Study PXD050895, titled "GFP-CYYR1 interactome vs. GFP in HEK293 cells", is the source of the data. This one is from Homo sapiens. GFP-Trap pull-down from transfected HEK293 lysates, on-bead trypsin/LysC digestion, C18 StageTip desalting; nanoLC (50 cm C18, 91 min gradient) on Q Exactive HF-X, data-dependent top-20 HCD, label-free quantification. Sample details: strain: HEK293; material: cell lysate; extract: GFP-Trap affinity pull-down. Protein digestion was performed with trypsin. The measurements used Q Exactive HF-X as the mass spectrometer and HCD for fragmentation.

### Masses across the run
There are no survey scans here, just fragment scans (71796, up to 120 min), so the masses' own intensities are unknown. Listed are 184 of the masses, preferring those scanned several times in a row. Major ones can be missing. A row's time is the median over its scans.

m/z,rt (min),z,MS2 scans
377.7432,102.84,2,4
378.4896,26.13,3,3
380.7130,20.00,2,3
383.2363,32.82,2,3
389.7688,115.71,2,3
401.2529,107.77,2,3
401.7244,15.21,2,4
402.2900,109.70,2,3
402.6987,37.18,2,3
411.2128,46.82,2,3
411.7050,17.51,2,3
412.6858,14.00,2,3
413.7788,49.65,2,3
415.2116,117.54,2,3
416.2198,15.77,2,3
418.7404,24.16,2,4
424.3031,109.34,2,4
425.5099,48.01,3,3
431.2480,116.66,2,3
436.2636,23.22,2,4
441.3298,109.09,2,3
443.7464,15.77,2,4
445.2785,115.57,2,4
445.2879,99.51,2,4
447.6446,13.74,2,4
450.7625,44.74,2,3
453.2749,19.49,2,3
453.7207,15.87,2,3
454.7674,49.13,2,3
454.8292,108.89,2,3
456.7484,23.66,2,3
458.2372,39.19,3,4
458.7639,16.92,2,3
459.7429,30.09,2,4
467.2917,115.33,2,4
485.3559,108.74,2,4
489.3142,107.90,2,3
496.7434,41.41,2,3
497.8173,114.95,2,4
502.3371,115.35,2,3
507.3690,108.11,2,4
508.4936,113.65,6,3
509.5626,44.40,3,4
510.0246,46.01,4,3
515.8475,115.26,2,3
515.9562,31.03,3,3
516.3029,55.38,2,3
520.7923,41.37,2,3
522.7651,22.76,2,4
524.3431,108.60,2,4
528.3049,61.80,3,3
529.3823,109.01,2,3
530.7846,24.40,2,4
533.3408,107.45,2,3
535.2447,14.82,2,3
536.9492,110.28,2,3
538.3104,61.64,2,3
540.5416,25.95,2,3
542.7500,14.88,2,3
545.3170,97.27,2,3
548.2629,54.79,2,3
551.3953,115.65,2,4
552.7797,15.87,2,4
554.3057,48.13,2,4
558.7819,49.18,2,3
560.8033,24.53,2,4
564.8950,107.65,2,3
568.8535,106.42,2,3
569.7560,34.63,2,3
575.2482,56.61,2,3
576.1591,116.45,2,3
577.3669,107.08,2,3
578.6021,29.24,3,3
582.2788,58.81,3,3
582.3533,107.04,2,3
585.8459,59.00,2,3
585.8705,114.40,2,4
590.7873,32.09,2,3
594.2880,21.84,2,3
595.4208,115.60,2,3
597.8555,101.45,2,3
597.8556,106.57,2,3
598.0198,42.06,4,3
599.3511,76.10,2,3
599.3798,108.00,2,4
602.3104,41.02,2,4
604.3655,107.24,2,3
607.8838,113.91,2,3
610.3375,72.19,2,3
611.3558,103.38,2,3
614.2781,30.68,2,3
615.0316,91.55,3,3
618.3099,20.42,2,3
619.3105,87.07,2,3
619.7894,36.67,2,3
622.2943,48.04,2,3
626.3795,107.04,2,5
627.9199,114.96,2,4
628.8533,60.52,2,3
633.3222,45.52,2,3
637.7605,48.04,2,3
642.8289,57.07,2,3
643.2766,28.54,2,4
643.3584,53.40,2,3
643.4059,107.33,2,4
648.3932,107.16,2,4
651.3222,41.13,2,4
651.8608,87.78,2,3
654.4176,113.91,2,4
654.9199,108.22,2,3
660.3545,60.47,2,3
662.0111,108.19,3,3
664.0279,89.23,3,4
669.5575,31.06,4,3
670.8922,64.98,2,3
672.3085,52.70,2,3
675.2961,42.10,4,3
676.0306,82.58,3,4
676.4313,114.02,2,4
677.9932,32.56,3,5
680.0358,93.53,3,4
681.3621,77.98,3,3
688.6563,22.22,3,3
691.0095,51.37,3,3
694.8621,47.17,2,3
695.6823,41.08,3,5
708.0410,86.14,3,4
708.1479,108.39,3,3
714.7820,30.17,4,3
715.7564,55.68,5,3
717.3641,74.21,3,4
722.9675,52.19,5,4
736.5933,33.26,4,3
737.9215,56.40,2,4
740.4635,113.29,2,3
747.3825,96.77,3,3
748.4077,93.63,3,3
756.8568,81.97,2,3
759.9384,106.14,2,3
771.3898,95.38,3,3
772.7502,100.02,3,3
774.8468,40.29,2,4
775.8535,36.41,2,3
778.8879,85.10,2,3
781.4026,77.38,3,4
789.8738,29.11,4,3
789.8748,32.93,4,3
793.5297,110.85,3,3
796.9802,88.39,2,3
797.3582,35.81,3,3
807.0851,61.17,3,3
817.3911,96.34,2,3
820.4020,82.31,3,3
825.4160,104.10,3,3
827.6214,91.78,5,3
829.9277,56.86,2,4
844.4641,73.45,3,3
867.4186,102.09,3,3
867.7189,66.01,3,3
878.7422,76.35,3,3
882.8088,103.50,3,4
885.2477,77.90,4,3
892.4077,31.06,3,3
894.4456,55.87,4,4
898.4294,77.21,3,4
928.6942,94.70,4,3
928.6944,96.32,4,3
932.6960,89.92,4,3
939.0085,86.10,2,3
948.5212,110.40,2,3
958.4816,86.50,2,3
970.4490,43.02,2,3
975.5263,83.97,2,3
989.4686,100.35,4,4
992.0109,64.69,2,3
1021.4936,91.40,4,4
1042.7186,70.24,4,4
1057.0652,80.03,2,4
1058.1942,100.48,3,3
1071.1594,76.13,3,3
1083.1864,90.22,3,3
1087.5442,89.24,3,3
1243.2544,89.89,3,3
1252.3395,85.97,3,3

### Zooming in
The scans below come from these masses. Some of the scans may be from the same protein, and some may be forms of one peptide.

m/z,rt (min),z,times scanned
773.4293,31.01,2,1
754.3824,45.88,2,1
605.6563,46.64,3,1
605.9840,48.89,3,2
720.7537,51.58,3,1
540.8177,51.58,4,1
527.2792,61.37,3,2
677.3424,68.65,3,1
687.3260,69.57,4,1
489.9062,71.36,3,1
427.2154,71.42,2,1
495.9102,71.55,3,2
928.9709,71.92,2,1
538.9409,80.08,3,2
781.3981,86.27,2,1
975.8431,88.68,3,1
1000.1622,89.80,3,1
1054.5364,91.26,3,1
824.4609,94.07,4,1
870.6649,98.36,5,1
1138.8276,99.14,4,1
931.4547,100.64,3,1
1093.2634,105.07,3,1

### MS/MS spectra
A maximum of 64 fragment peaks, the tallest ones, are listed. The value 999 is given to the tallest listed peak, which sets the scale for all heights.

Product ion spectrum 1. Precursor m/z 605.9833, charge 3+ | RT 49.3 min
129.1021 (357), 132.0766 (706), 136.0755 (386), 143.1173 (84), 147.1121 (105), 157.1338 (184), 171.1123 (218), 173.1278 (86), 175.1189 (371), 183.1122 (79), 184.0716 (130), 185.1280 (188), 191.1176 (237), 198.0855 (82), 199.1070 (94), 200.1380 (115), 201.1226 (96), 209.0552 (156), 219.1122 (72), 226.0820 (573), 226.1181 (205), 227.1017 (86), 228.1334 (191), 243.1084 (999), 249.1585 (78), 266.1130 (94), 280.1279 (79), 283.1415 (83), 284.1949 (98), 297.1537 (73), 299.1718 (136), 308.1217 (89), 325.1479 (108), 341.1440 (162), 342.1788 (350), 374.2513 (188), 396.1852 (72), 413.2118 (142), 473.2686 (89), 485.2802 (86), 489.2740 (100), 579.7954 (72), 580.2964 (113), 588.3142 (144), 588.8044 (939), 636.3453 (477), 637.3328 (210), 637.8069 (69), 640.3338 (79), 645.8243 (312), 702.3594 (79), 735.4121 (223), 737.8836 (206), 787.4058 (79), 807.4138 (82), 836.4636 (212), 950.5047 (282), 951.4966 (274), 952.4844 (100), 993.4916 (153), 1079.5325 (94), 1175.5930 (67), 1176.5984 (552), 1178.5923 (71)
Hits:
1) NQVALNPQ(deam)NTVFDAKR, probability 70%
2) NQVALNPQN(deam)TVFDAKR, probability 25%
Ion assignments (best match):
m/z 175.12: y1
m/z 374.25: y3
m/z 489.27: y4
m/z 636.35: y5
m/z 735.41: y6
m/z 836.46: y7
m/z 950.50: y8
m/z 1079.53: y9
m/z 1176.60: y10
m/z 588.80: y10(2+)
m/z 645.82: y11(2+)
m/z 702.36: y12(2+)
m/z 737.88: y13(2+)
m/z 787.41: y14(2+)
m/z 243.11: b2
m/z 342.18: b3
m/z 413.21: b4
m/z 640.33: b6
m/z 579.80: y10-H2O(2+)
m/z 580.30: y10-NH3(2+)
m/z 226.08: b2-NH3
m/z 325.15: b3-NH3
m/z 396.19: b4-NH3
m/z 143.12: internal VA-CO
m/z 157.13: internal AL-CO
m/z 171.11: internal VA
m/z 173.13: internal TV-CO
m/z 183.11: internal TV-H2O
m/z 185.13: internal AL
m/z 199.11: internal PQ(deam)-CO
m/z 200.14: internal AK
m/z 201.12: internal TV
m/z 227.10: internal PQ(deam)
m/z 228.13: internal QV
m/z 284.19: internal VAL
m/z 299.17: internal QVA
m/z 341.14: internal NPQ(deam)

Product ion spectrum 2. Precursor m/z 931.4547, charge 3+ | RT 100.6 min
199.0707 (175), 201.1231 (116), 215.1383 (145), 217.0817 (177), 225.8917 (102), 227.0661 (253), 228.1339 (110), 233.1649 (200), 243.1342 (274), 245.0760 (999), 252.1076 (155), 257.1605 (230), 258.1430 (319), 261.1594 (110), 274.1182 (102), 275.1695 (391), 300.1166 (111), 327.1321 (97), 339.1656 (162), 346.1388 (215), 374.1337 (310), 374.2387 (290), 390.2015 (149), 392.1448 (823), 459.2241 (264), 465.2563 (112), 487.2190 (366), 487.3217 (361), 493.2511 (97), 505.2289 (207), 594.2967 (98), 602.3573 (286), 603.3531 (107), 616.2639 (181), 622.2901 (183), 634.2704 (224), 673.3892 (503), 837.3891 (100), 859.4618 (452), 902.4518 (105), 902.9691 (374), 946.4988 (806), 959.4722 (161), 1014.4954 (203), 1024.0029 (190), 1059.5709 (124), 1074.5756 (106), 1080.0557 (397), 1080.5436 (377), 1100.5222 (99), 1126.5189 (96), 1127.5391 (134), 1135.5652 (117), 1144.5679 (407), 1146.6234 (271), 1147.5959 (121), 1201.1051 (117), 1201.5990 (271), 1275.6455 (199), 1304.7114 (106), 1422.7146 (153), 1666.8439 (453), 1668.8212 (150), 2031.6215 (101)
Hits:
1) EDFLEIQNHPFFESLSWADLVQK, probability 99%
Ion assignments:
m/z 275.17: y2
m/z 374.24: y3
m/z 487.32: y4
m/z 602.36: y5
m/z 673.39: y6
m/z 859.46: y7
m/z 946.50: y8
m/z 1059.57: y9
m/z 1146.62: y10
m/z 1275.65: y11
m/z 1422.71: y12
m/z 1666.84: y14
m/z 902.45: y15(2+)
m/z 959.47: y16(2+)
m/z 1080.06: y18(2+)
m/z 1144.57: y19(2+)
m/z 1201.11: y20(2+)
m/z 245.08: b2
m/z 392.14: b3
m/z 505.23: b4
m/z 634.27: b5
m/z 1126.52: b9
m/z 257.16: y2-H2O
m/z 258.14: y2-NH3
m/z 1014.50: y17-H2O(2+)
m/z 1135.57: y19-H2O(2+)
m/z 227.07: b2-H2O
m/z 374.13: b3-H2O
m/z 487.22: b4-H2O
m/z 616.26: b5-H2O
m/z 217.08: a2
m/z 201.12: internal SL
m/z 215.14: internal LE-CO
m/z 228.13: internal VQ
m/z 233.16: internal FL-CO
m/z 243.13: internal LE
m/z 252.11: internal NH
m/z 261.16: internal FL
m/z 274.12: internal SW
m/z 390.20: internal FLE
m/z 493.25: internal IQNH
m/z 1201.60: y20(2+) isotope

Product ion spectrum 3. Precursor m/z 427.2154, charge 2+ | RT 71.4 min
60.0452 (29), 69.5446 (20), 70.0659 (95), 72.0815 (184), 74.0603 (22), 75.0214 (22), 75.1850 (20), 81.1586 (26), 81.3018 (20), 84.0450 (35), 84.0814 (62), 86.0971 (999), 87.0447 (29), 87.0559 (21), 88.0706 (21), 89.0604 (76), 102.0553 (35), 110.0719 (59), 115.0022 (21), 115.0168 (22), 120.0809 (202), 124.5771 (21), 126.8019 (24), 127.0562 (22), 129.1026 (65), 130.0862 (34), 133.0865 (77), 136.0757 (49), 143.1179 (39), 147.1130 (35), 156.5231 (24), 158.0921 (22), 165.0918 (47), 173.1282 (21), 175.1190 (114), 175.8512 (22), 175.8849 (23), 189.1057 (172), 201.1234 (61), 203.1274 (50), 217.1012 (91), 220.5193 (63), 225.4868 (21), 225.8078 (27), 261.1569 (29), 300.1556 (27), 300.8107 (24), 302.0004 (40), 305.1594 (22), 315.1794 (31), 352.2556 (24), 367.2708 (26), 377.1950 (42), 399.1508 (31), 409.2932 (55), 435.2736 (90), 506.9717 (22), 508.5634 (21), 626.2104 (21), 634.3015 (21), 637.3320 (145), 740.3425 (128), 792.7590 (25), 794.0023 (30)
Hits:
1) LCSDLFR, probability 85%
Ion assignments:
m/z 175.12: y1
m/z 435.27: y3
m/z 637.33: y5
m/z 740.34: y6
m/z 217.10: b2
m/z 158.09: y1-NH3
m/z 305.16: y2-NH3
m/z 189.11: a2
m/z 60.05: imm. S
m/z 86.10: imm. L/I
m/z 120.08: imm. F

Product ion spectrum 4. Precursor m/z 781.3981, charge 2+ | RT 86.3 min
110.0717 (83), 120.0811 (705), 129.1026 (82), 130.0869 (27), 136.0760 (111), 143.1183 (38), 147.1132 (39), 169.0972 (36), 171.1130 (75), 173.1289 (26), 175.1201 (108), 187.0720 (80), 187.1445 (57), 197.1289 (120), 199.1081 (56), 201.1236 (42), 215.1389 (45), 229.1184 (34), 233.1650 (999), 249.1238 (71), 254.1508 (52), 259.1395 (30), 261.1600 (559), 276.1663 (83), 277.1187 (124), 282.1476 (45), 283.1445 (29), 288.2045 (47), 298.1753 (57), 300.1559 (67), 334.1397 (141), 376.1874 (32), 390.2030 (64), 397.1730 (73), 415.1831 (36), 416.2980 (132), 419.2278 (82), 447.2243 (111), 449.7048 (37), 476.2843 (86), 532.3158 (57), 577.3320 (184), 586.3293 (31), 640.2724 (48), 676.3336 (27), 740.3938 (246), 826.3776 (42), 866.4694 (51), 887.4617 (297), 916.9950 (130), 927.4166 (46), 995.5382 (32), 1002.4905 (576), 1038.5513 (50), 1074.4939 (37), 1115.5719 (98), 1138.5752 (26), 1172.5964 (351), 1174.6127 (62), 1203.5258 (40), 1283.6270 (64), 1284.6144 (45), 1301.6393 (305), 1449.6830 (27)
Hits:
1) LFEGIDFYTSITR, probability 99%
Ion assignments:
m/z 175.12: y1
m/z 276.17: y2
m/z 476.28: y4
m/z 577.33: y5
m/z 740.39: y6
m/z 887.46: y7
m/z 1002.49: y8
m/z 1115.57: y9
m/z 1172.60: y10
m/z 1301.64: y11
m/z 261.16: b2
m/z 390.20: b3
m/z 447.22: b4
m/z 259.14: y2-NH3
m/z 1283.63: y11-H2O
m/z 1284.61: y11-NH3
m/z 233.17: a2
m/z 419.23: a4
m/z 143.12: internal GI-CO
m/z 171.11: internal GI
m/z 173.13: internal SI-CO
m/z 187.07: internal EG
m/z 187.14: internal IT-CO
m/z 197.13: internal IT-H2O
m/z 201.12: internal SI
m/z 215.14: internal IT
m/z 229.12: internal ID
m/z 249.12: internal FE-CO
m/z 277.12: internal FE
m/z 282.15: internal EGI-H2O
m/z 300.16: internal EGI
m/z 334.14: internal FEG
m/z 376.19: internal IDF
m/z 415.18: internal EGID
m/z 120.08: imm. F
m/z 136.08: imm. Y

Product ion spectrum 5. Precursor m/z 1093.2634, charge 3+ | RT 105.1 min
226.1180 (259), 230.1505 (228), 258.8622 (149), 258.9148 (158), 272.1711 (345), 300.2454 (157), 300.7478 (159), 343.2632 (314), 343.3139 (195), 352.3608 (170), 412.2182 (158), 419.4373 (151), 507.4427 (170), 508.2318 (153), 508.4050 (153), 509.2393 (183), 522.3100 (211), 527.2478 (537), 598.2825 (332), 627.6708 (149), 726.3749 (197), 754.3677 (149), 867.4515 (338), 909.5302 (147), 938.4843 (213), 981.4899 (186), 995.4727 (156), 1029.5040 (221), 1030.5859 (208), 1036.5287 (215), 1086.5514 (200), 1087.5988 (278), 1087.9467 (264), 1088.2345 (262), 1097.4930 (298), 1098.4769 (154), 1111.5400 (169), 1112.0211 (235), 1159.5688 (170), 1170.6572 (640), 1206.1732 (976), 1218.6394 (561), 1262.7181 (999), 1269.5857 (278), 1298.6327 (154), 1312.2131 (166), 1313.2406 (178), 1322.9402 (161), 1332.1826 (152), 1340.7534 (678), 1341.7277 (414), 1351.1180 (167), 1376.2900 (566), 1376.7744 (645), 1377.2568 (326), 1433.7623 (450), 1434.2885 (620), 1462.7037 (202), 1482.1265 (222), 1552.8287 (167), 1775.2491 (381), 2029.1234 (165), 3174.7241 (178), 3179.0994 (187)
Hits:
1) (pyro)-QATKDAGVIAGLNVLRIINEPTAAAIAYGLDR, probability 60%
Ion assignments:
m/z 1218.64: y12
m/z 1170.66: y22(2+)
m/z 1206.17: y23(2+)
m/z 1262.72: y24(2+)
m/z 1340.75: y26(2+)
m/z 1376.29: y27(2+)
m/z 412.22: b4
m/z 527.25: b5
m/z 598.28: b6
m/z 754.37: b8
m/z 867.45: b9
m/z 938.48: b10
m/z 1030.59: b20(2+)
m/z 509.24: b5-H2O
m/z 726.37: a8
m/z 1087.60: p-NH3(3+)

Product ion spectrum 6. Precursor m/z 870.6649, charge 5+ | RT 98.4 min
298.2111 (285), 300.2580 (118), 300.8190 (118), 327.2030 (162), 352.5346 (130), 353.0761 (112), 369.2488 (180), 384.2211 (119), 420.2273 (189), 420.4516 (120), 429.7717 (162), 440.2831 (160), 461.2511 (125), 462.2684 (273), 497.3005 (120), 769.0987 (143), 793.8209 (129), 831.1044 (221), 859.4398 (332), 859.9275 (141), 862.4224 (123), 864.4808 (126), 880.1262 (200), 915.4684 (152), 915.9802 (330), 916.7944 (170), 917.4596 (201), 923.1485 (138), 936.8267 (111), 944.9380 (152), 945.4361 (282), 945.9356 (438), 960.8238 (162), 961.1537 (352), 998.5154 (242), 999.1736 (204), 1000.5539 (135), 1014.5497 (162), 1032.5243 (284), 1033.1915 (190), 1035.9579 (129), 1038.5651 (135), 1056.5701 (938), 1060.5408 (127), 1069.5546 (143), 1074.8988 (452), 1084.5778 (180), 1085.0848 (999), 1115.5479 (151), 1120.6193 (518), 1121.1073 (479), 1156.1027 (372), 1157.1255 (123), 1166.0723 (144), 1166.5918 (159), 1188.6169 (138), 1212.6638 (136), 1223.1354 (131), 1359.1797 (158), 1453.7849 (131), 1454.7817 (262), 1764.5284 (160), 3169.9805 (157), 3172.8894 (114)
Hits: unassigned

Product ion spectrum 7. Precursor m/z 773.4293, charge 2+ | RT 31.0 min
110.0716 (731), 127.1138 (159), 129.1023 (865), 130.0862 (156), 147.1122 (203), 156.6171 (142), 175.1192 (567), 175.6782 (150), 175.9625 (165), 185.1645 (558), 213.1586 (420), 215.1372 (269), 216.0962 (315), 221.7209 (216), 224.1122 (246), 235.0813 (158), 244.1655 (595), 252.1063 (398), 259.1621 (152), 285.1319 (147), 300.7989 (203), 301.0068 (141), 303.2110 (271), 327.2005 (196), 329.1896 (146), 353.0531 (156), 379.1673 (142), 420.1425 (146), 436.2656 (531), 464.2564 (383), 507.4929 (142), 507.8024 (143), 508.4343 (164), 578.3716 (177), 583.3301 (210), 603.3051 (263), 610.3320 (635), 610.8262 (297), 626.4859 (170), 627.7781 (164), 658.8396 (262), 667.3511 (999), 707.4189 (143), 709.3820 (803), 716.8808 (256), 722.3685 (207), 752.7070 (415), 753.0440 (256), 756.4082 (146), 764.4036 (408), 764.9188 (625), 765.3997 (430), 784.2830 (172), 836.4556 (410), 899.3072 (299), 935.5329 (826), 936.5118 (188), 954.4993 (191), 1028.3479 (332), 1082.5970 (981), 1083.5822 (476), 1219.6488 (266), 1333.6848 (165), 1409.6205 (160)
Hits:
1) LVNHFVEEFKRK, probability 99%
Ion assignments:
m/z 147.11: y1
m/z 303.21: y2
m/z 578.37: y4
m/z 707.42: y5
m/z 836.46: y6
m/z 935.53: y7
m/z 1082.60: y8
m/z 1219.65: y9
m/z 610.33: y9(2+)
m/z 1333.68: y10
m/z 667.35: y10(2+)
m/z 716.88: y11(2+)
m/z 213.16: b2
m/z 327.20: b3
m/z 464.26: b4
m/z 129.10: y1-H2O
m/z 130.09: y1-NH3
m/z 658.84: y10-NH3(2+)
m/z 185.16: a2
m/z 436.27: a4
m/z 764.92: p-NH3(2+)
m/z 224.11: internal NH-CO
m/z 252.11: internal NH
m/z 285.13: internal HF
m/z 110.07: imm. H

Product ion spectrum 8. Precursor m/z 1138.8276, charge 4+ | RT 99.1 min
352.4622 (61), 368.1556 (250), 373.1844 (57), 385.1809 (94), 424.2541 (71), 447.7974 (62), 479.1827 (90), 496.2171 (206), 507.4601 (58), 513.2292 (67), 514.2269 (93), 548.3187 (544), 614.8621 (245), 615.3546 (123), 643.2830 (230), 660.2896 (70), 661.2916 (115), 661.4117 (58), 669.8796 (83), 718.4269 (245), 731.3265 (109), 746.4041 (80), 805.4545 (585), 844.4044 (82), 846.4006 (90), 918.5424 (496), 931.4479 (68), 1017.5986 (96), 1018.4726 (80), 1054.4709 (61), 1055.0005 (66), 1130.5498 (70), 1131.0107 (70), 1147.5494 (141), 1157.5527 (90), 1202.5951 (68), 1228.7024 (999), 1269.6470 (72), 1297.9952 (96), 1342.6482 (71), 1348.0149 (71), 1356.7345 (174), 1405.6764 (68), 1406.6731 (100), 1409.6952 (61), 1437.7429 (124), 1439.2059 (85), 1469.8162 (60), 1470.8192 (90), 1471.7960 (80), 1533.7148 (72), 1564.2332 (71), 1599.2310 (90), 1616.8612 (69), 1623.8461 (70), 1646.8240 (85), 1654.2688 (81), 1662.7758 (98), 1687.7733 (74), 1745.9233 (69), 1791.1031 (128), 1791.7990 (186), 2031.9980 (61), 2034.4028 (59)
Hits:
1) Q(deam)QQQFSSLDDKPQFPGASAEFIDKLEFIQPNVISGIPIYR, probability 35%
2) QQQQ(deam)FSSLDDKPQFPGASAEFIDKLEFIQPNVISGIPIYR, probability 35%
3) QQQQFSSLDDKPQFPGASAEFIDKLEFIQ(deam)PNVISGIPIYR, probability 10%
Ion assignments (best match):
m/z 548.32: y4
m/z 661.41: y5
m/z 718.43: y6
m/z 805.45: y7
m/z 918.54: y8
m/z 1017.60: y9
m/z 1228.70: y11
m/z 614.86: y11(2+)
m/z 1623.85: y29(2+)
m/z 514.23: b4
m/z 661.29: b5
m/z 1662.78: b29(2+)
m/z 1298.00: b35(3+)
m/z 669.88: y12-H2O(2+)
m/z 368.16: b3-H2O
m/z 496.22: b4-H2O
m/z 643.28: b5-H2O
m/z 1533.71: b27-NH3(2+)
m/z 1654.27: b29-NH3(2+)
m/z 373.18: internal PQF
m/z 385.18: internal QQQ
m/z 424.25: internal PNVI
m/z 513.23: internal PGASAE

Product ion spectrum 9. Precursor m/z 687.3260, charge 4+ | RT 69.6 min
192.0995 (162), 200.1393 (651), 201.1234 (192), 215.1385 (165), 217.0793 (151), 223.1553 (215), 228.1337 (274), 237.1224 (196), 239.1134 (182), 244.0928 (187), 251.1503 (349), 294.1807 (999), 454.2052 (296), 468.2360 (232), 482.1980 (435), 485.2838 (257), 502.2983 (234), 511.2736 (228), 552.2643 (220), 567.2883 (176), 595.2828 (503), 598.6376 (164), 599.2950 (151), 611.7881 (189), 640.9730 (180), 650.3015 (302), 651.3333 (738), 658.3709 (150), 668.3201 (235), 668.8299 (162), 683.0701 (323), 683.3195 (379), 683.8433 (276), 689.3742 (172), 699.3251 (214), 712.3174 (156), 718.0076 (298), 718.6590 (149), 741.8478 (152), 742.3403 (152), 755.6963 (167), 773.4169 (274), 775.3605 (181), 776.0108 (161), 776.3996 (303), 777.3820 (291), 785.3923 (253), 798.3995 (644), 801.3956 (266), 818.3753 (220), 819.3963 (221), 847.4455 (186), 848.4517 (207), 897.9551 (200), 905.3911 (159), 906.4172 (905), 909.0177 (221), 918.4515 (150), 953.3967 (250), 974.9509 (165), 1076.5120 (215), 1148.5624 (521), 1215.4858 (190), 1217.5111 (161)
Hits:
1) AGDTHLGGEDFDNRLVNHFVEEFK, probability 99%
Ion assignments:
m/z 294.18: y2
m/z 552.26: y4
m/z 651.33: y5
m/z 798.40: y6
m/z 468.24: y7(2+)
m/z 1148.56: y9
m/z 511.27: y12(3+)
m/z 598.64: y14(3+)
m/z 1076.51: y18(2+)
m/z 718.01: y18(3+)
m/z 755.70: y19(3+)
m/z 801.40: y20(3+)
m/z 244.09: b3
m/z 482.20: b5
m/z 595.28: b6
m/z 953.40: b10
m/z 1215.49: b12
m/z 906.42: b17(2+)
m/z 974.95: b18(2+)
m/z 650.30: b18(3+)
m/z 699.33: b19(3+)
m/z 775.36: b21(3+)
m/z 818.38: b22(3+)
m/z 454.21: a5
m/z 567.29: a6
m/z 683.07: p-NH3(4+)
m/z 223.16: internal HL-CO
m/z 228.13: internal LGG
m/z 239.11: internal TH
m/z 251.15: internal HL
m/z 683.32: p-NH3(4+) isotope

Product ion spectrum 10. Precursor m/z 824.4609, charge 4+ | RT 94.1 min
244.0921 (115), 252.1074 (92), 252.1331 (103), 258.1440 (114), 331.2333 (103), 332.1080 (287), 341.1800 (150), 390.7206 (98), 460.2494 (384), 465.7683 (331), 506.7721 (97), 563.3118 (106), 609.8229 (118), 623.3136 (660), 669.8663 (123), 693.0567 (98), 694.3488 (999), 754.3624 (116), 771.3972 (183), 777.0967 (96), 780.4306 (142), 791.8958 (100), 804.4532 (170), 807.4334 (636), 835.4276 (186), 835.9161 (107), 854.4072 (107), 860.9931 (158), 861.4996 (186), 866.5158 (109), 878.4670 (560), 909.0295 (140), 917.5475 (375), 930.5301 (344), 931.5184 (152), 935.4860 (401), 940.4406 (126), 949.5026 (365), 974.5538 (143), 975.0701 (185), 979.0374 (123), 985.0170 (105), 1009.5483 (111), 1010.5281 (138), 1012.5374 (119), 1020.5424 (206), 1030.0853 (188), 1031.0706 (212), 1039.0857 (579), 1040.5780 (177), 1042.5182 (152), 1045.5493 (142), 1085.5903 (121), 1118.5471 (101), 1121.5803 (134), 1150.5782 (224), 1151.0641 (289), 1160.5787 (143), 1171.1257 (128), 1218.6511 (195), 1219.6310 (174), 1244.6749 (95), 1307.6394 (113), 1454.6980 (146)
Hits:
1) QATKDAGVIAGLNVLRIINEPTAAAIAYGLDR, probability 99%
Ion assignments:
m/z 460.25: y4
m/z 623.31: y5
m/z 694.35: y6
m/z 807.43: y7
m/z 878.47: y8
m/z 949.50: y9
m/z 1020.54: y10
m/z 1121.58: y11
m/z 1218.65: y12
m/z 609.82: y12(2+)
m/z 979.04: y18(2+)
m/z 1085.59: y20(2+)
m/z 771.40: b8
m/z 1012.54: b11
m/z 506.77: b11(2+)
m/z 563.31: b12(2+)
m/z 669.87: b14(2+)
m/z 804.45: b16(2+)
m/z 860.99: b17(2+)
m/z 917.55: b18(2+)
m/z 974.55: b19(2+)
m/z 1039.09: b20(2+)
m/z 693.06: b20(3+)
m/z 1244.67: b25(2+)
m/z 835.43: y16-H2O(2+)
m/z 754.36: b8-NH3
m/z 909.03: b18-NH3(2+)
m/z 1030.09: b20-H2O(2+)
m/z 244.09: internal NE
m/z 341.18: internal PTAA
m/z 861.50: b17(2+) isotope

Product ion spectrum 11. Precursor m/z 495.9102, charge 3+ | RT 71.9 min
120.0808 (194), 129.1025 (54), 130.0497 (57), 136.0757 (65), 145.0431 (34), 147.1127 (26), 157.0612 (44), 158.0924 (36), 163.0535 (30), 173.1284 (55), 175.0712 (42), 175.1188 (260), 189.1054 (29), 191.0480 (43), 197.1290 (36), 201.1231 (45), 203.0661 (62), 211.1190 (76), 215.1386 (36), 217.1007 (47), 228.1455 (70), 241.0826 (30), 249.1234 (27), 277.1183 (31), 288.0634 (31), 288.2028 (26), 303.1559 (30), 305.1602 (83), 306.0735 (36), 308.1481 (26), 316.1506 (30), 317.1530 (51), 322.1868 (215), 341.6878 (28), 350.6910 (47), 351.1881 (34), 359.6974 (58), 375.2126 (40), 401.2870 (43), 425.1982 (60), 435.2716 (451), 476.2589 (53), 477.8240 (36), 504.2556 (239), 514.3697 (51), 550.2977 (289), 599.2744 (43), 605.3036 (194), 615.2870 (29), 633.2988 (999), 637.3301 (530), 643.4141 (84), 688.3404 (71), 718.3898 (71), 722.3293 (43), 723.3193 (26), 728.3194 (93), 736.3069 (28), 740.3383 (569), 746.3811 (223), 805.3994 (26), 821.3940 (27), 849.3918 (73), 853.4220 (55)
Compared with scan 3, the neutral mass is about 632.29 Da heavier. Shared peaks include scan 3's y1, y3, y5 and y6. Shifted by that mass: that scan's b2 to 849.39 (b7 here).
Hits:
1) ARFEELCSDLFR, probability 99%
Ion assignments:
m/z 175.12: y1
m/z 322.19: y2
m/z 435.27: y3
m/z 550.30: y4
m/z 637.33: y5
m/z 740.34: y6
m/z 853.42: y7
m/z 228.15: b2
m/z 375.21: b3
m/z 504.26: b4
m/z 633.30: b5
m/z 317.15: b5(2+)
m/z 746.38: b6
m/z 849.39: b7
m/z 425.20: b7(2+)
m/z 158.09: y1-NH3
m/z 305.16: y2-NH3
m/z 722.33: y6-H2O
m/z 723.32: y6-NH3
m/z 211.12: b2-NH3
m/z 615.29: b5-H2O
m/z 308.15: b5-H2O(2+)
m/z 476.26: a4
m/z 605.30: a5
m/z 718.39: a6
m/z 821.39: a7
m/z 163.05: internal CS-CO
m/z 175.07: internal SD-CO
m/z 189.11: internal LC-CO
m/z 191.05: internal CS
m/z 203.07: internal SD
m/z 217.10: internal LC
m/z 249.12: internal FE-CO
m/z 277.12: internal FE
m/z 288.06: internal CSD-H2O
m/z 306.07: internal CSD
m/z 316.15: internal SDL
m/z 120.08: imm. F

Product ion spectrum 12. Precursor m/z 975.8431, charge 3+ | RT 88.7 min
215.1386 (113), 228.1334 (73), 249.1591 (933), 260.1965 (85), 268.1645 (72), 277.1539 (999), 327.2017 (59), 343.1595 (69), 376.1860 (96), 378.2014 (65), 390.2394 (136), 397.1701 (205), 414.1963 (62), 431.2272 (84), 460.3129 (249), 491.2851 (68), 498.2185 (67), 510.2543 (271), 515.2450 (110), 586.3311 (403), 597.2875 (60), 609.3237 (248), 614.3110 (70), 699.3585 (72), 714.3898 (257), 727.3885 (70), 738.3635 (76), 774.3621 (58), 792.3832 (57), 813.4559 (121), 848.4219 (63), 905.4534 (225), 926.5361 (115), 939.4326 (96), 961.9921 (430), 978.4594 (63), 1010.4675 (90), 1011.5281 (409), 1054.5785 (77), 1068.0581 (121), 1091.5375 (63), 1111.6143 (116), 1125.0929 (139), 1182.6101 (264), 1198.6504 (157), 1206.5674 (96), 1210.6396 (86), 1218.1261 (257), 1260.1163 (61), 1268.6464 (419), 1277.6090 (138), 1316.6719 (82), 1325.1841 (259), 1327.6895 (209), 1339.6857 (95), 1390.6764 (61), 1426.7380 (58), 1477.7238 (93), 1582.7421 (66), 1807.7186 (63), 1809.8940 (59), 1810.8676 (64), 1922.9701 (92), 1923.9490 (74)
Hits:
1) IYLTADNLVLNLQDESFTRGSDSLIK, probability 99%
Ion assignments:
m/z 260.20: y2
m/z 460.31: y4
m/z 1210.64: y11
m/z 1339.69: y12
m/z 848.42: y15(2+)
m/z 1809.89: y16
m/z 905.45: y16(2+)
m/z 1922.97: y17
m/z 961.99: y17(2+)
m/z 1011.53: y18(2+)
m/z 1068.06: y19(2+)
m/z 1125.09: y20(2+)
m/z 1182.61: y21(2+)
m/z 1218.13: y22(2+)
m/z 1268.65: y23(2+)
m/z 1325.18: y24(2+)
m/z 277.15: b2
m/z 390.24: b3
m/z 491.29: b4
m/z 1260.12: y23-NH3(2+)
m/z 1316.67: y24-NH3(2+)
m/z 774.36: b7-NH3
m/z 249.16: a2
m/z 215.14: internal LT
m/z 228.13: internal NL
m/z 327.20: internal NLV
m/z 343.16: internal DNL
m/z 378.20: internal YLT
m/z 414.20: internal ADNL
Further peaks fit a co-eluting peptide: VFEVSLADLQNDEVAFR, charge 2, m/z 976.49; its peaks: b3 376.19, y8 978.46, y10 1206.57, y11 1277.61, y13 1477.72

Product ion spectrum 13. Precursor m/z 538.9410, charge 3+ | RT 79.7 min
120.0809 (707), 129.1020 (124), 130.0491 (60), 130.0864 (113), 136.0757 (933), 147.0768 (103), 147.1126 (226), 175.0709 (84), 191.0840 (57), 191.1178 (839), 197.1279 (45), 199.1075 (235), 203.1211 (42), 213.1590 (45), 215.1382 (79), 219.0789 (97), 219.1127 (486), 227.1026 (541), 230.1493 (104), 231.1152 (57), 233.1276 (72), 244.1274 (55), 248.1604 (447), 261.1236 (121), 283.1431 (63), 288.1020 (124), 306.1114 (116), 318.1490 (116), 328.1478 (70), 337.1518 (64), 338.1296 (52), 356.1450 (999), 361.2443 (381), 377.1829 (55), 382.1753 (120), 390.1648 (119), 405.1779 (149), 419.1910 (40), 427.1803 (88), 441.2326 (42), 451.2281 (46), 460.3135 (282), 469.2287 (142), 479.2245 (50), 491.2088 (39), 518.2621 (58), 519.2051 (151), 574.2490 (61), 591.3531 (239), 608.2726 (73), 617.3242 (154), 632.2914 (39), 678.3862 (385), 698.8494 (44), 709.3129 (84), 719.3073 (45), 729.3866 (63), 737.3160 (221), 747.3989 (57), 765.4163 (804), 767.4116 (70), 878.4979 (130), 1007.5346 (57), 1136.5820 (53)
Hits:
1) AFYPEEISSMVLTK, probability 99%
Ion assignments:
m/z 147.11: y1
m/z 248.16: y2
m/z 361.24: y3
m/z 460.31: y4
m/z 591.35: y5
m/z 678.39: y6
m/z 765.42: y7
m/z 878.50: y8
m/z 1007.53: y9
m/z 1136.58: y10
m/z 617.32: y11(2+)
m/z 698.85: y12(2+)
m/z 219.11: b2
m/z 382.18: b3
m/z 479.22: b4
m/z 608.27: b5
m/z 737.32: b6
m/z 129.10: y1-H2O
m/z 130.09: y1-NH3
m/z 230.15: y2-H2O
m/z 747.40: y7-H2O
m/z 719.31: b6-H2O
m/z 191.12: a2
m/z 147.08: internal SS-CO
m/z 175.07: internal SS
m/z 191.08: internal SM-CO
m/z 197.13: internal LT-H2O
m/z 199.11: internal PE-CO
m/z 203.12: internal MV-CO
m/z 213.16: internal VL
m/z 215.14: internal LT
m/z 219.08: internal SM
m/z 227.10: internal PE
m/z 231.12: internal MV
m/z 233.13: internal YP-CO
m/z 261.12: internal YP
m/z 288.10: internal SSM-H2O
m/z 306.11: internal SSM
m/z 318.15: internal SMV
m/z 356.15: internal PEE
m/z 390.16: internal YPE
m/z 405.18: internal SSMV
m/z 469.23: internal PEEI
m/z 519.21: internal YPEE
m/z 120.08: imm. F
m/z 136.08: imm. Y

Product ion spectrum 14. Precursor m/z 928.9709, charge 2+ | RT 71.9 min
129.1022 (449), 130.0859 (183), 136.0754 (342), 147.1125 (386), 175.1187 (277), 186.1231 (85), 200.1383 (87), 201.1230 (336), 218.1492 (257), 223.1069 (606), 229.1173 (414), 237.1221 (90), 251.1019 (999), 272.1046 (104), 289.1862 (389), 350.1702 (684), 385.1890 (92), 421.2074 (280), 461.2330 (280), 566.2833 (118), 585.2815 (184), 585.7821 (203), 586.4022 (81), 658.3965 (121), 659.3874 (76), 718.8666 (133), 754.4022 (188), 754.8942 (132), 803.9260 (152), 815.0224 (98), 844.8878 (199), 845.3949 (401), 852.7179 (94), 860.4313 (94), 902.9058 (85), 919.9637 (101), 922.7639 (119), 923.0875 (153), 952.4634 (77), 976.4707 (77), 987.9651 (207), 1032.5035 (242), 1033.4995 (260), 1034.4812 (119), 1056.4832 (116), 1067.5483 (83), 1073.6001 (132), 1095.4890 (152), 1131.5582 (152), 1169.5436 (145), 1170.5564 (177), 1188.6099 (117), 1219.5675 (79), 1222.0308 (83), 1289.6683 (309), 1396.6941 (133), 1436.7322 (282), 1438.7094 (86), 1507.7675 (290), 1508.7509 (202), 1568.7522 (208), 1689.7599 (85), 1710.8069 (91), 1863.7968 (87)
Hits:
1) SYVAFTDTERLIGDAAK, probability 99%
Ion assignments:
m/z 147.11: y1
m/z 218.15: y2
m/z 289.19: y3
m/z 461.23: y5
m/z 1073.60: y10
m/z 1188.61: y11
m/z 1289.67: y12
m/z 1436.73: y13
m/z 718.87: y13(2+)
m/z 1507.77: y14
m/z 803.93: y15(2+)
m/z 251.10: b2
m/z 350.17: b3
m/z 421.21: b4
m/z 585.78: b10(2+)
m/z 1396.69: b12
m/z 1568.75: b14
m/z 1710.81: b16
m/z 129.10: y1-H2O
m/z 130.09: y1-NH3
m/z 200.14: y2-H2O
m/z 201.12: y2-NH3
m/z 223.11: a2
m/z 919.96: p-H2O(2+)
m/z 136.08: imm. Y

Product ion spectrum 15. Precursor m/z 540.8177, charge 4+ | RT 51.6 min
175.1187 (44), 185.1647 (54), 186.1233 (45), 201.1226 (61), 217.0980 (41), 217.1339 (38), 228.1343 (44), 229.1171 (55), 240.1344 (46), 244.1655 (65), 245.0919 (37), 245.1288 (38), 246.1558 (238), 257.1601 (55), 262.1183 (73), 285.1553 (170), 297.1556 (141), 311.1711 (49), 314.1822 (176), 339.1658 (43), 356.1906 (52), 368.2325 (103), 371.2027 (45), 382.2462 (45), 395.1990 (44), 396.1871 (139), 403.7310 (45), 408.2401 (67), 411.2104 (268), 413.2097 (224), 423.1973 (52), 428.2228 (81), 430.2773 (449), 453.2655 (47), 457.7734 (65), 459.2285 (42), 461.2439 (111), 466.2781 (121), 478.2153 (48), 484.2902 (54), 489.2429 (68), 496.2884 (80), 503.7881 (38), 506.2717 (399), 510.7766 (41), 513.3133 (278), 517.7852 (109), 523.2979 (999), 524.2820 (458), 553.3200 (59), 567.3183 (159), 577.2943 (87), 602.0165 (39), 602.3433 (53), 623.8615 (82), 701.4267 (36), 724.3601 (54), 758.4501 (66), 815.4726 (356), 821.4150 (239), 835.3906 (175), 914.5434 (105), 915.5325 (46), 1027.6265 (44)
Hits:
1) LDKAQIHDLVLVGGSTRIPK, probability 99%
Ion assignments:
m/z 244.17: y2
m/z 701.43: y6
m/z 758.45: y7
m/z 815.47: y8
m/z 408.24: y8(2+)
m/z 914.54: y9
m/z 457.77: y9(2+)
m/z 1027.63: y10
m/z 229.12: b2
m/z 403.73: b7(2+)
m/z 461.24: b8(2+)
m/z 517.79: b9(2+)
m/z 567.32: b10(2+)
m/z 623.86: b11(2+)
m/z 201.12: a2

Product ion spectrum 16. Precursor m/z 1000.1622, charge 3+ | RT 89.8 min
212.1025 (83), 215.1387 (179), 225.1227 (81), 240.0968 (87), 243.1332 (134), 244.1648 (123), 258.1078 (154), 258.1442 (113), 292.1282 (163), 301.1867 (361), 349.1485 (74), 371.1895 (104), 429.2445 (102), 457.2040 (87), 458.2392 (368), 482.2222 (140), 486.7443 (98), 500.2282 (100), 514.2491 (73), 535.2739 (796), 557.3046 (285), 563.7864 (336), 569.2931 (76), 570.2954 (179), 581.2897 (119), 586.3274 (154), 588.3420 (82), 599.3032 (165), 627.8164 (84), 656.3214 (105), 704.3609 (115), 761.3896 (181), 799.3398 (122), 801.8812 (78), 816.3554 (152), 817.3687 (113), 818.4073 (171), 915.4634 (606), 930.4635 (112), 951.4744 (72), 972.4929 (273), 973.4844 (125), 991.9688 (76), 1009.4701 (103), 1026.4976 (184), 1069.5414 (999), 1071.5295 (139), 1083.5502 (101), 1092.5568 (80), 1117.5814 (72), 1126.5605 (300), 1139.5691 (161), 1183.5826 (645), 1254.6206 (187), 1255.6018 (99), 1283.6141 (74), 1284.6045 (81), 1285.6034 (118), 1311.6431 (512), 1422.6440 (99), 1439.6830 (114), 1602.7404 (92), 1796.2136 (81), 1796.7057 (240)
Hits:
1) ELEQVCNPIISGLYQGAGGPGPGGFGAQGPK, probability 99%
Ion assignments:
m/z 244.16: y2
m/z 301.19: y3
m/z 429.24: y4
m/z 557.30: y6
m/z 704.36: y7
m/z 761.39: y8
m/z 818.41: y9
m/z 915.46: y10
m/z 458.24: y10(2+)
m/z 972.49: y11
m/z 486.74: y11(2+)
m/z 1069.54: y12
m/z 535.27: y12(2+)
m/z 1126.56: y13
m/z 563.79: y13(2+)
m/z 1183.58: y14
m/z 1254.62: y15
m/z 627.82: y15(2+)
m/z 1311.64: y16
m/z 656.32: y16(2+)
m/z 1439.68: y17
m/z 1602.74: y18
m/z 801.88: y18(2+)
m/z 930.46: y21(2+)
m/z 243.13: b2
m/z 500.23: b4
m/z 599.30: b5
m/z 816.36: b7
m/z 1026.50: b9
m/z 1139.57: b10
m/z 1283.61: b12
m/z 1083.55: y24-NH3(2+)
m/z 225.12: b2-H2O
m/z 482.22: b4-H2O
m/z 581.29: b5-H2O
m/z 799.34: b7-NH3
m/z 1009.47: b9-NH3
m/z 215.14: a2
m/z 212.10: internal NP
m/z 240.10: internal EQ-H2O
m/z 258.11: internal EQ
m/z 258.14: internal ISG
m/z 292.13: internal YQ
m/z 349.15: internal YQG
m/z 371.19: internal LEQ

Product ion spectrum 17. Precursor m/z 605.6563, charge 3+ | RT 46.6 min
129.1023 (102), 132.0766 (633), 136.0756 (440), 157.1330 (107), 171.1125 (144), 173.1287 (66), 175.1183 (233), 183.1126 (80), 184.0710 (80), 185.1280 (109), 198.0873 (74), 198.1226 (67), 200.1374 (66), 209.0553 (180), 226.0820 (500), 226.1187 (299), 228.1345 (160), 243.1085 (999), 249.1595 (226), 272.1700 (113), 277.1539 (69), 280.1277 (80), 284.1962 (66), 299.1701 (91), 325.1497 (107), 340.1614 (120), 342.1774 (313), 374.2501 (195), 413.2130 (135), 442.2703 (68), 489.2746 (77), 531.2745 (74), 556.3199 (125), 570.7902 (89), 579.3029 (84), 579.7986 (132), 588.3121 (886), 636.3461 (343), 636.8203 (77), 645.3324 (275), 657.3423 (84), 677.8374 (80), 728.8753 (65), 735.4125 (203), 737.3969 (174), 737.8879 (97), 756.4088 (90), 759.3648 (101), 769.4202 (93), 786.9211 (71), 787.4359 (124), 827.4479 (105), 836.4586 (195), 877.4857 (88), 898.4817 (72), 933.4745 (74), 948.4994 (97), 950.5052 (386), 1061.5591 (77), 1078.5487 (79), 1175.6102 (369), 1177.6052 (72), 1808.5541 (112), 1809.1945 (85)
Hits:
1) NQVALNPQNTVFDAKR, probability 99%
Ion assignments:
m/z 175.12: y1
m/z 374.25: y3
m/z 489.27: y4
m/z 636.35: y5
m/z 735.41: y6
m/z 836.46: y7
m/z 950.51: y8
m/z 1078.55: y9
m/z 1175.61: y10
m/z 588.31: y10(2+)
m/z 645.33: y11(2+)
m/z 786.92: y14(2+)
m/z 243.11: b2
m/z 342.18: b3
m/z 413.21: b4
m/z 737.40: b7
m/z 933.47: y8-NH3
m/z 531.27: y9-NH3(2+)
m/z 579.30: y10-H2O(2+)
m/z 579.80: y10-NH3(2+)
m/z 636.82: y11-NH3(2+)
m/z 728.88: y13-NH3(2+)
m/z 226.08: b2-NH3
m/z 325.15: b3-NH3
m/z 157.13: internal AL-CO
m/z 171.11: internal VA
m/z 185.13: internal AL
m/z 198.12: internal PQ-CO
m/z 200.14: internal AK
m/z 226.12: internal PQ
m/z 228.13: internal QV
m/z 284.20: internal VAL
m/z 299.17: internal QVA
m/z 340.16: internal NPQ

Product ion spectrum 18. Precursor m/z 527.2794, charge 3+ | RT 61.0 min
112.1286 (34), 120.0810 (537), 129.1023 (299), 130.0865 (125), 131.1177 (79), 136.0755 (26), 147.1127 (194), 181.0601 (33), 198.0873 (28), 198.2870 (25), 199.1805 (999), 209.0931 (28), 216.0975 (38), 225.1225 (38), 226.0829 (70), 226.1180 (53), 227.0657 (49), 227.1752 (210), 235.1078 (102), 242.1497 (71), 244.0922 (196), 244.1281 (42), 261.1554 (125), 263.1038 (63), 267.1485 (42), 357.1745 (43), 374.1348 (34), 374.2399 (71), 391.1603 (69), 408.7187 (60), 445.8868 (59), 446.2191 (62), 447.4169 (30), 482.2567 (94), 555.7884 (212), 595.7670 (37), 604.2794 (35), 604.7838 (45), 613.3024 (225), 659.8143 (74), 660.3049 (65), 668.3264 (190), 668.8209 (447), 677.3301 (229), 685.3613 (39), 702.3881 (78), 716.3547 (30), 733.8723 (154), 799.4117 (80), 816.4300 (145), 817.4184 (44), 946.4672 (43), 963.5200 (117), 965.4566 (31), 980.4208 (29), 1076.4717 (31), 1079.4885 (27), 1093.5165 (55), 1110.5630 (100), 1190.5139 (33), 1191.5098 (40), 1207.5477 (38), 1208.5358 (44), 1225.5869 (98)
Hits:
1) LLQDFFNGRDLNK, probability 99%
Ion assignments:
m/z 147.11: y1
m/z 261.16: y2
m/z 374.24: y3
m/z 702.39: y6
m/z 816.43: y7
m/z 408.72: y7(2+)
m/z 482.26: y8(2+)
m/z 1110.56: y9
m/z 555.79: y9(2+)
m/z 1225.59: y10
m/z 613.30: y10(2+)
m/z 677.33: y11(2+)
m/z 733.87: y12(2+)
m/z 227.18: b2
m/z 129.10: y1-H2O
m/z 130.09: y1-NH3
m/z 244.13: y2-NH3
m/z 685.36: y6-NH3
m/z 799.41: y7-NH3
m/z 946.47: y8-NH3
m/z 604.78: y10-NH3(2+)
m/z 668.33: y11-H2O(2+)
m/z 668.82: y11-NH3(2+)
m/z 199.18: a2
m/z 216.10: internal QD-CO
m/z 235.11: internal DF-CO
m/z 242.15: internal LQ
m/z 244.09: internal QD
m/z 263.10: internal DF
m/z 357.17: internal LQD
m/z 391.16: internal QDF
m/z 120.08: imm. F

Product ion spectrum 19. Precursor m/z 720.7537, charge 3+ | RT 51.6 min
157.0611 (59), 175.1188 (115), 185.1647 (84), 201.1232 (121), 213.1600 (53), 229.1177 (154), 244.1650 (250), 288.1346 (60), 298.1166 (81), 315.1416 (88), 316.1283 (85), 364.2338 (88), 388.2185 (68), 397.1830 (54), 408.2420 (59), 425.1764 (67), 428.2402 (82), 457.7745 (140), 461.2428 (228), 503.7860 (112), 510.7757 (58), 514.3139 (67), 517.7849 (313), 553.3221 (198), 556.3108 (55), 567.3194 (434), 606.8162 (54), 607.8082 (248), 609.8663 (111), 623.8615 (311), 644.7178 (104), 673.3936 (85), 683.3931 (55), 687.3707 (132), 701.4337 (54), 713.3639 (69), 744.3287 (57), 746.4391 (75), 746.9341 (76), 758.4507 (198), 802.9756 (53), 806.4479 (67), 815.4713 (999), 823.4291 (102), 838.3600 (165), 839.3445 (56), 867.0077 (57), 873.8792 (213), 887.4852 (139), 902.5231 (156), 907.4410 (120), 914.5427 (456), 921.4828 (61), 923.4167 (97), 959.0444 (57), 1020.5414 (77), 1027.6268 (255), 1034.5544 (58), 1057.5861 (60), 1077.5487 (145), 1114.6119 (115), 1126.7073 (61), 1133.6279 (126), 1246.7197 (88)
Same neutral mass as scan 15, in a different charge state and at about the same time. Recurring here: that scan's y2, y6, y7, y8, y8(2+), y9, y9(2+) and y10.
Hits:
1) LDKAQIHDLVLVGGSTRIPK, probability 99%
Ion assignments:
m/z 244.17: y2
m/z 701.43: y6
m/z 758.45: y7
m/z 815.47: y8
m/z 408.24: y8(2+)
m/z 914.54: y9
m/z 457.77: y9(2+)
m/z 1027.63: y10
m/z 514.31: y10(2+)
m/z 1126.71: y11
m/z 746.44: y14(2+)
m/z 802.98: y15(2+)
m/z 867.01: y16(2+)
m/z 644.72: y18(3+)
m/z 229.12: b2
m/z 556.31: b5
m/z 806.45: b7
m/z 921.48: b8
m/z 461.24: b8(2+)
m/z 1034.55: b9
m/z 517.78: b9(2+)
m/z 1133.63: b10
m/z 567.32: b10(2+)
m/z 1246.72: b11
m/z 623.86: b11(2+)
m/z 673.39: b12(2+)
m/z 902.52: b17(2+)
m/z 959.04: b18(2+)
m/z 201.12: a2
m/z 185.16: internal LV-CO
m/z 213.16: internal LV
m/z 746.93: y14(2+) isotope

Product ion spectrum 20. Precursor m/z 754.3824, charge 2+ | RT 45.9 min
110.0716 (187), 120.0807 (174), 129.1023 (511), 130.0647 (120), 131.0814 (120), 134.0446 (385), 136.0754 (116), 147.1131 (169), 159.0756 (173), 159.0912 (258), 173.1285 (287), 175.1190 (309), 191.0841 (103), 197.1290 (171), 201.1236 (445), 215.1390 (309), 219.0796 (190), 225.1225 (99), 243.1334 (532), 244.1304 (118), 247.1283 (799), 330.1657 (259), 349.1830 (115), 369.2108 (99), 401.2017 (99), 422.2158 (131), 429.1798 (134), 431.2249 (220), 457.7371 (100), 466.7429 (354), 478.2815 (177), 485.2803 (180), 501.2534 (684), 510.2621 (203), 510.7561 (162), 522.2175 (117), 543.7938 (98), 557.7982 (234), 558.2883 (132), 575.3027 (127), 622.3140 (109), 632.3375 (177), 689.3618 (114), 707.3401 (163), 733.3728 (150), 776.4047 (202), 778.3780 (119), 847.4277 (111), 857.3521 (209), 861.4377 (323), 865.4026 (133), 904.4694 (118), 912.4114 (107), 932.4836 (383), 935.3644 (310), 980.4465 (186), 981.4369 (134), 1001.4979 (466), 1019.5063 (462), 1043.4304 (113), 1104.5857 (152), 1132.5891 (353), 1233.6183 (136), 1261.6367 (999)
Hits:
1) RTLSSSTQASLEID, probability 50%
2) RTLSSSTQASIEID, probability 50%
Ion assignments (best match):
m/z 134.04: y1
m/z 247.13: y2
m/z 632.34: b6
m/z 733.37: b7
m/z 861.44: b8
m/z 431.22: b8(2+)
m/z 932.48: b9
m/z 466.74: b9(2+)
m/z 1019.51: b10
m/z 510.26: b10(2+)
m/z 1132.59: b11
m/z 1261.64: b12
m/z 422.22: b8-H2O(2+)
m/z 457.74: b9-H2O(2+)
m/z 1001.50: b10-H2O
m/z 501.25: b10-H2O(2+)
m/z 557.80: b11-H2O(2+)
m/z 558.29: b11-NH3(2+)
m/z 622.31: b12-H2O(2+)
m/z 131.08: internal AS-CO
m/z 159.08: internal AS
m/z 173.13: internal LS-CO
m/z 197.13: internal TL-H2O
m/z 201.12: internal LS
m/z 215.14: internal TL
m/z 225.12: internal LE-H2O
m/z 243.13: internal LE
m/z 330.17: internal SLE
m/z 401.20: internal ASLE

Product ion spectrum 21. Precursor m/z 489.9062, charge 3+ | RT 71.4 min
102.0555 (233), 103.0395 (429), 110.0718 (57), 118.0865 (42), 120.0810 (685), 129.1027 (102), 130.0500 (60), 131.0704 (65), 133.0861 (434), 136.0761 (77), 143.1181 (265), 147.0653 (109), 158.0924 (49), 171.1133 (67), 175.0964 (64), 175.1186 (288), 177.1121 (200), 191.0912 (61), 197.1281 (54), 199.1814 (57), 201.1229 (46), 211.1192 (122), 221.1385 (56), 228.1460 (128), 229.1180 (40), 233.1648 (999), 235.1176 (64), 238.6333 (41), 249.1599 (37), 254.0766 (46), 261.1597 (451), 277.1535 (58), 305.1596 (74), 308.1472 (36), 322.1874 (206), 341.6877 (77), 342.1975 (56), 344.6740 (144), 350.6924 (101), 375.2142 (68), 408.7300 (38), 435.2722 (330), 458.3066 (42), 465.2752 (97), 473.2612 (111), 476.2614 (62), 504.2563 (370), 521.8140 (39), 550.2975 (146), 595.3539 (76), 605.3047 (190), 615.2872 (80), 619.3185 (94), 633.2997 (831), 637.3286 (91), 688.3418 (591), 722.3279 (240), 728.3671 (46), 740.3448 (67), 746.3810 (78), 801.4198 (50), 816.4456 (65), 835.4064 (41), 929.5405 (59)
Compared with scan 11, this peptide measures about 18.01 Da lighter. The peaks in common include that scan's b3, b4, b5, b6, y1, y2, y3 and y4. Shifted by that mass: scan 11's y5 to 619.32, y6 to 722.33, y7 to 835.41.
Hits:
1) ARFEELCS(-h2o)DLFR, probability 75%
Ion assignments:
m/z 175.12: y1
m/z 322.19: y2
m/z 435.27: y3
m/z 550.30: y4
m/z 619.32: y5
m/z 722.33: y6
m/z 835.41: y7
m/z 228.15: b2
m/z 375.21: b3
m/z 504.26: b4
m/z 633.30: b5
m/z 746.38: b6
m/z 158.09: y1-NH3
m/z 305.16: y2-NH3
m/z 211.12: b2-NH3
m/z 615.29: b5-H2O
m/z 308.15: b5-H2O(2+)
m/z 728.37: b6-H2O
m/z 476.26: a4
m/z 605.30: a5
m/z 102.06: imm. E
m/z 120.08: imm. F

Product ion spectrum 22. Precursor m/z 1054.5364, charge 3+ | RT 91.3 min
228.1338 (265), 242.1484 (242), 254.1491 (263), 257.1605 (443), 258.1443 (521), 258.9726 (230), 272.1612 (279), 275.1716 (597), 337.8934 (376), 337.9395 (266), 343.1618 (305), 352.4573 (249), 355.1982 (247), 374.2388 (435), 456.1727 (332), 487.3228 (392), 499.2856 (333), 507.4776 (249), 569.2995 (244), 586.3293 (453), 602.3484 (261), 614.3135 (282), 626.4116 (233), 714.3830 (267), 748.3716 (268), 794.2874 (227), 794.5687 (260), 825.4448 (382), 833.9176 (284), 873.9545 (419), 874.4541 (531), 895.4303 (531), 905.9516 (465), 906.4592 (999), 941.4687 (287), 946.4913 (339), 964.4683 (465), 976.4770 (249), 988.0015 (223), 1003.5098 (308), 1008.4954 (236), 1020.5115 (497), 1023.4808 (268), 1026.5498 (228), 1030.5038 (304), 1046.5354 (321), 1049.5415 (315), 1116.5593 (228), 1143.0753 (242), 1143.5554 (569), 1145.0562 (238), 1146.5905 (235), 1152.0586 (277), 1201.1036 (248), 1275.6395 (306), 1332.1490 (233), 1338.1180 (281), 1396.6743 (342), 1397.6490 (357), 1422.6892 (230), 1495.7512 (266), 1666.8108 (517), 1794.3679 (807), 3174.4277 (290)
Against scan 2, this peptide measures about 369.25 Da heavier. Recurring here: scan 2's y2, y3, y4, y5, y8, y11, y14 and y20(2+). Moved by the same mass: scan 2's b2 to 614.31 (b6 here), b4 to 874.45 (b8 here), b5 to 1003.51 (b9 here), b9 to 1495.75 (b13 here).
Hits:
1) LGAKEDFLEIQNHPFFESLSWADLVQK, probability 99%
Ion assignments:
m/z 275.17: y2
m/z 374.24: y3
m/z 487.32: y4
m/z 602.35: y5
m/z 946.49: y8
m/z 1146.59: y10
m/z 1275.64: y11
m/z 1666.81: y14
m/z 833.92: y14(2+)
m/z 1201.10: y20(2+)
m/z 1332.15: y22(2+)
m/z 1396.67: y23(2+)
m/z 242.15: b3
m/z 499.29: b5
m/z 614.31: b6
m/z 874.45: b8
m/z 1003.51: b9
m/z 1495.75: b13
m/z 748.37: b13(2+)
m/z 1008.50: b17(2+)
m/z 1152.06: b20(2+)
m/z 1338.12: b23(2+)
m/z 257.16: y2-H2O
m/z 258.14: y2-NH3
m/z 1143.08: b20-H2O(2+)
m/z 1143.56: b20-NH3(2+)

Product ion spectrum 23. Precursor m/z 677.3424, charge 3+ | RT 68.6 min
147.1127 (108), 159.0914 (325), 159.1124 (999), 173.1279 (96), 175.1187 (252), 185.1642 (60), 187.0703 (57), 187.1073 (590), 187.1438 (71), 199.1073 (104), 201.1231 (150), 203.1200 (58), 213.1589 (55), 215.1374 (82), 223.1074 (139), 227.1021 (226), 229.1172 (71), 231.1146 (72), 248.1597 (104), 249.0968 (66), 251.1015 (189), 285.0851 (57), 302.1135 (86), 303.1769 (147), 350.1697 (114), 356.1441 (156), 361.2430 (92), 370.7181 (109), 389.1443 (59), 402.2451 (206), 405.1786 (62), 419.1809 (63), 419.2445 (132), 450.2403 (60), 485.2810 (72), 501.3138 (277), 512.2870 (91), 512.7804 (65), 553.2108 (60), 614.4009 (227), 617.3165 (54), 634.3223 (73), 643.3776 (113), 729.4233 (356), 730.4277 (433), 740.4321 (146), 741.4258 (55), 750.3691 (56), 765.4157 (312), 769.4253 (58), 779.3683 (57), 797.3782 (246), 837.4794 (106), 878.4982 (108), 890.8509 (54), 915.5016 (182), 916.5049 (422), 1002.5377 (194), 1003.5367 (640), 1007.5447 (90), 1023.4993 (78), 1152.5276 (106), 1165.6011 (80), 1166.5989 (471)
Relative to scan 13, the neutral mass is about 415.20 Da heavier. The peaks in common include scan 13's y1, y2, y3, y7, y8, y9 and y11(2+). Moved by the same mass: that scan's b2 to 634.32 (b6 here), b3 to 797.38 (b7 here), b6 to 1152.53 (b10 here).
Hits:
1) GETKAFYPEEISSMVLTK, probability 90%
Ion assignments:
m/z 147.11: y1
m/z 248.16: y2
m/z 361.24: y3
m/z 765.42: y7
m/z 878.50: y8
m/z 1007.54: y9
m/z 617.32: y11(2+)
m/z 187.07: b2
m/z 634.32: b6
m/z 797.38: b7
m/z 1152.53: b10
m/z 779.37: b7-H2O
Further peaks fit a co-eluting peptide: SVYSWDIVVQR, charge 2, m/z 676.35; its peaks: y1 175.12, b2 187.11, y2 303.18, b3 350.17, y3 402.25, y4 501.31, y5 614.40, y6 729.42, y7 915.50, y8 1002.54, y9 1165.60

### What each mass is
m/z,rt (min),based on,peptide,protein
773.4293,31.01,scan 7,LVNHFVEEFKRK,HSPA1A
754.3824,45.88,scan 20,RTLSSSTQASLEID (I or L uncertain),HSPA1A (or a close relative)
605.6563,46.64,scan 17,NQVALNPQNTVFDAKR,HSPA1A
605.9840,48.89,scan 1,NQVALNPQ(deam)NTVFDAKR (site uncertain),HSPA1A
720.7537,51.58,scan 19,LDKAQIHDLVLVGGSTRIPK,HSPA1A
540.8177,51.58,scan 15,LDKAQIHDLVLVGGSTRIPK,HSPA1A
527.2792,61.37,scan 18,LLQDFFNGRDLNK,HSPA1A
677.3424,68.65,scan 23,GETKAFYPEEISSMVLTK,HSPA1A
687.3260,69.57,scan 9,AGDTHLGGEDFDNRLVNHFVEEFK,HSPA1A
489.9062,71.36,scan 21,ARFEELCS(-h2o)DLFR (uncertain),"HSPA1A (or a close relative), if the peptide is right"
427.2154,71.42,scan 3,LCSDLFR,HSPA1A (or a close relative)
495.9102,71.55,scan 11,ARFEELCSDLFR,HSPA1A (or a close relative)
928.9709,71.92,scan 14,SYVAFTDTERLIGDAAK,HSPA1A (or a close relative)
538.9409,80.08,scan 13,AFYPEEISSMVLTK,HSPA1A (or a close relative)
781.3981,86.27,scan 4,LFEGIDFYTSITR,HSPA1A
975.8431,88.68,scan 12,IYLTADNLVLNLQDESFTRGSDSLIK,PHB2
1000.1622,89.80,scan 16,ELEQVCNPIISGLYQGAGGPGPGGFGAQGPK,HSPA1A
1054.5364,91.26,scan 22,LGAKEDFLEIQNHPFFESLSWADLVQK,SGK3
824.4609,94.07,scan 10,QATKDAGVIAGLNVLRIINEPTAAAIAYGLDR,HSPA1A
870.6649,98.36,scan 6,unknown,-
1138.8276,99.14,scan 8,Q(deam)QQQFSSLDDKPQFPGASAEFIDKLEFIQPNVISGIPIYR (only a guess),"BCKDHA, if the peptide is right"
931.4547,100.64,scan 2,EDFLEIQNHPFFESLSWADLVQK,SGK3
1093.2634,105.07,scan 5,(pyro)-QATKDAGVIAGLNVLRIINEPTAAAIAYGLDR (uncertain),"HSPA1A, if the peptide is right"

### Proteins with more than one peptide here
- Scans 1, 3, 4, 7, 9, 10, 11, 13, 14, 15, 16, 17, 18, 19, 20 and 23: 14 peptides of Heat shock 70 kDa protein 1A (HSPA1A, P0DMV8). These scans cover residues 40-72, 109-126, 156-187, 223-248, 272-285, 287-311, 326-345, 349-361 and 598-628 of its 641 residues. 5 of the peptides could also come from a close relative. Scans 5 and 21 may belong here too.
- Scans 2 and 22: 2 peptides of Serine/threonine-protein kinase Sgk3 (SGK3, Q96BR1). These scans cover residues 404-430 of its 496 residues.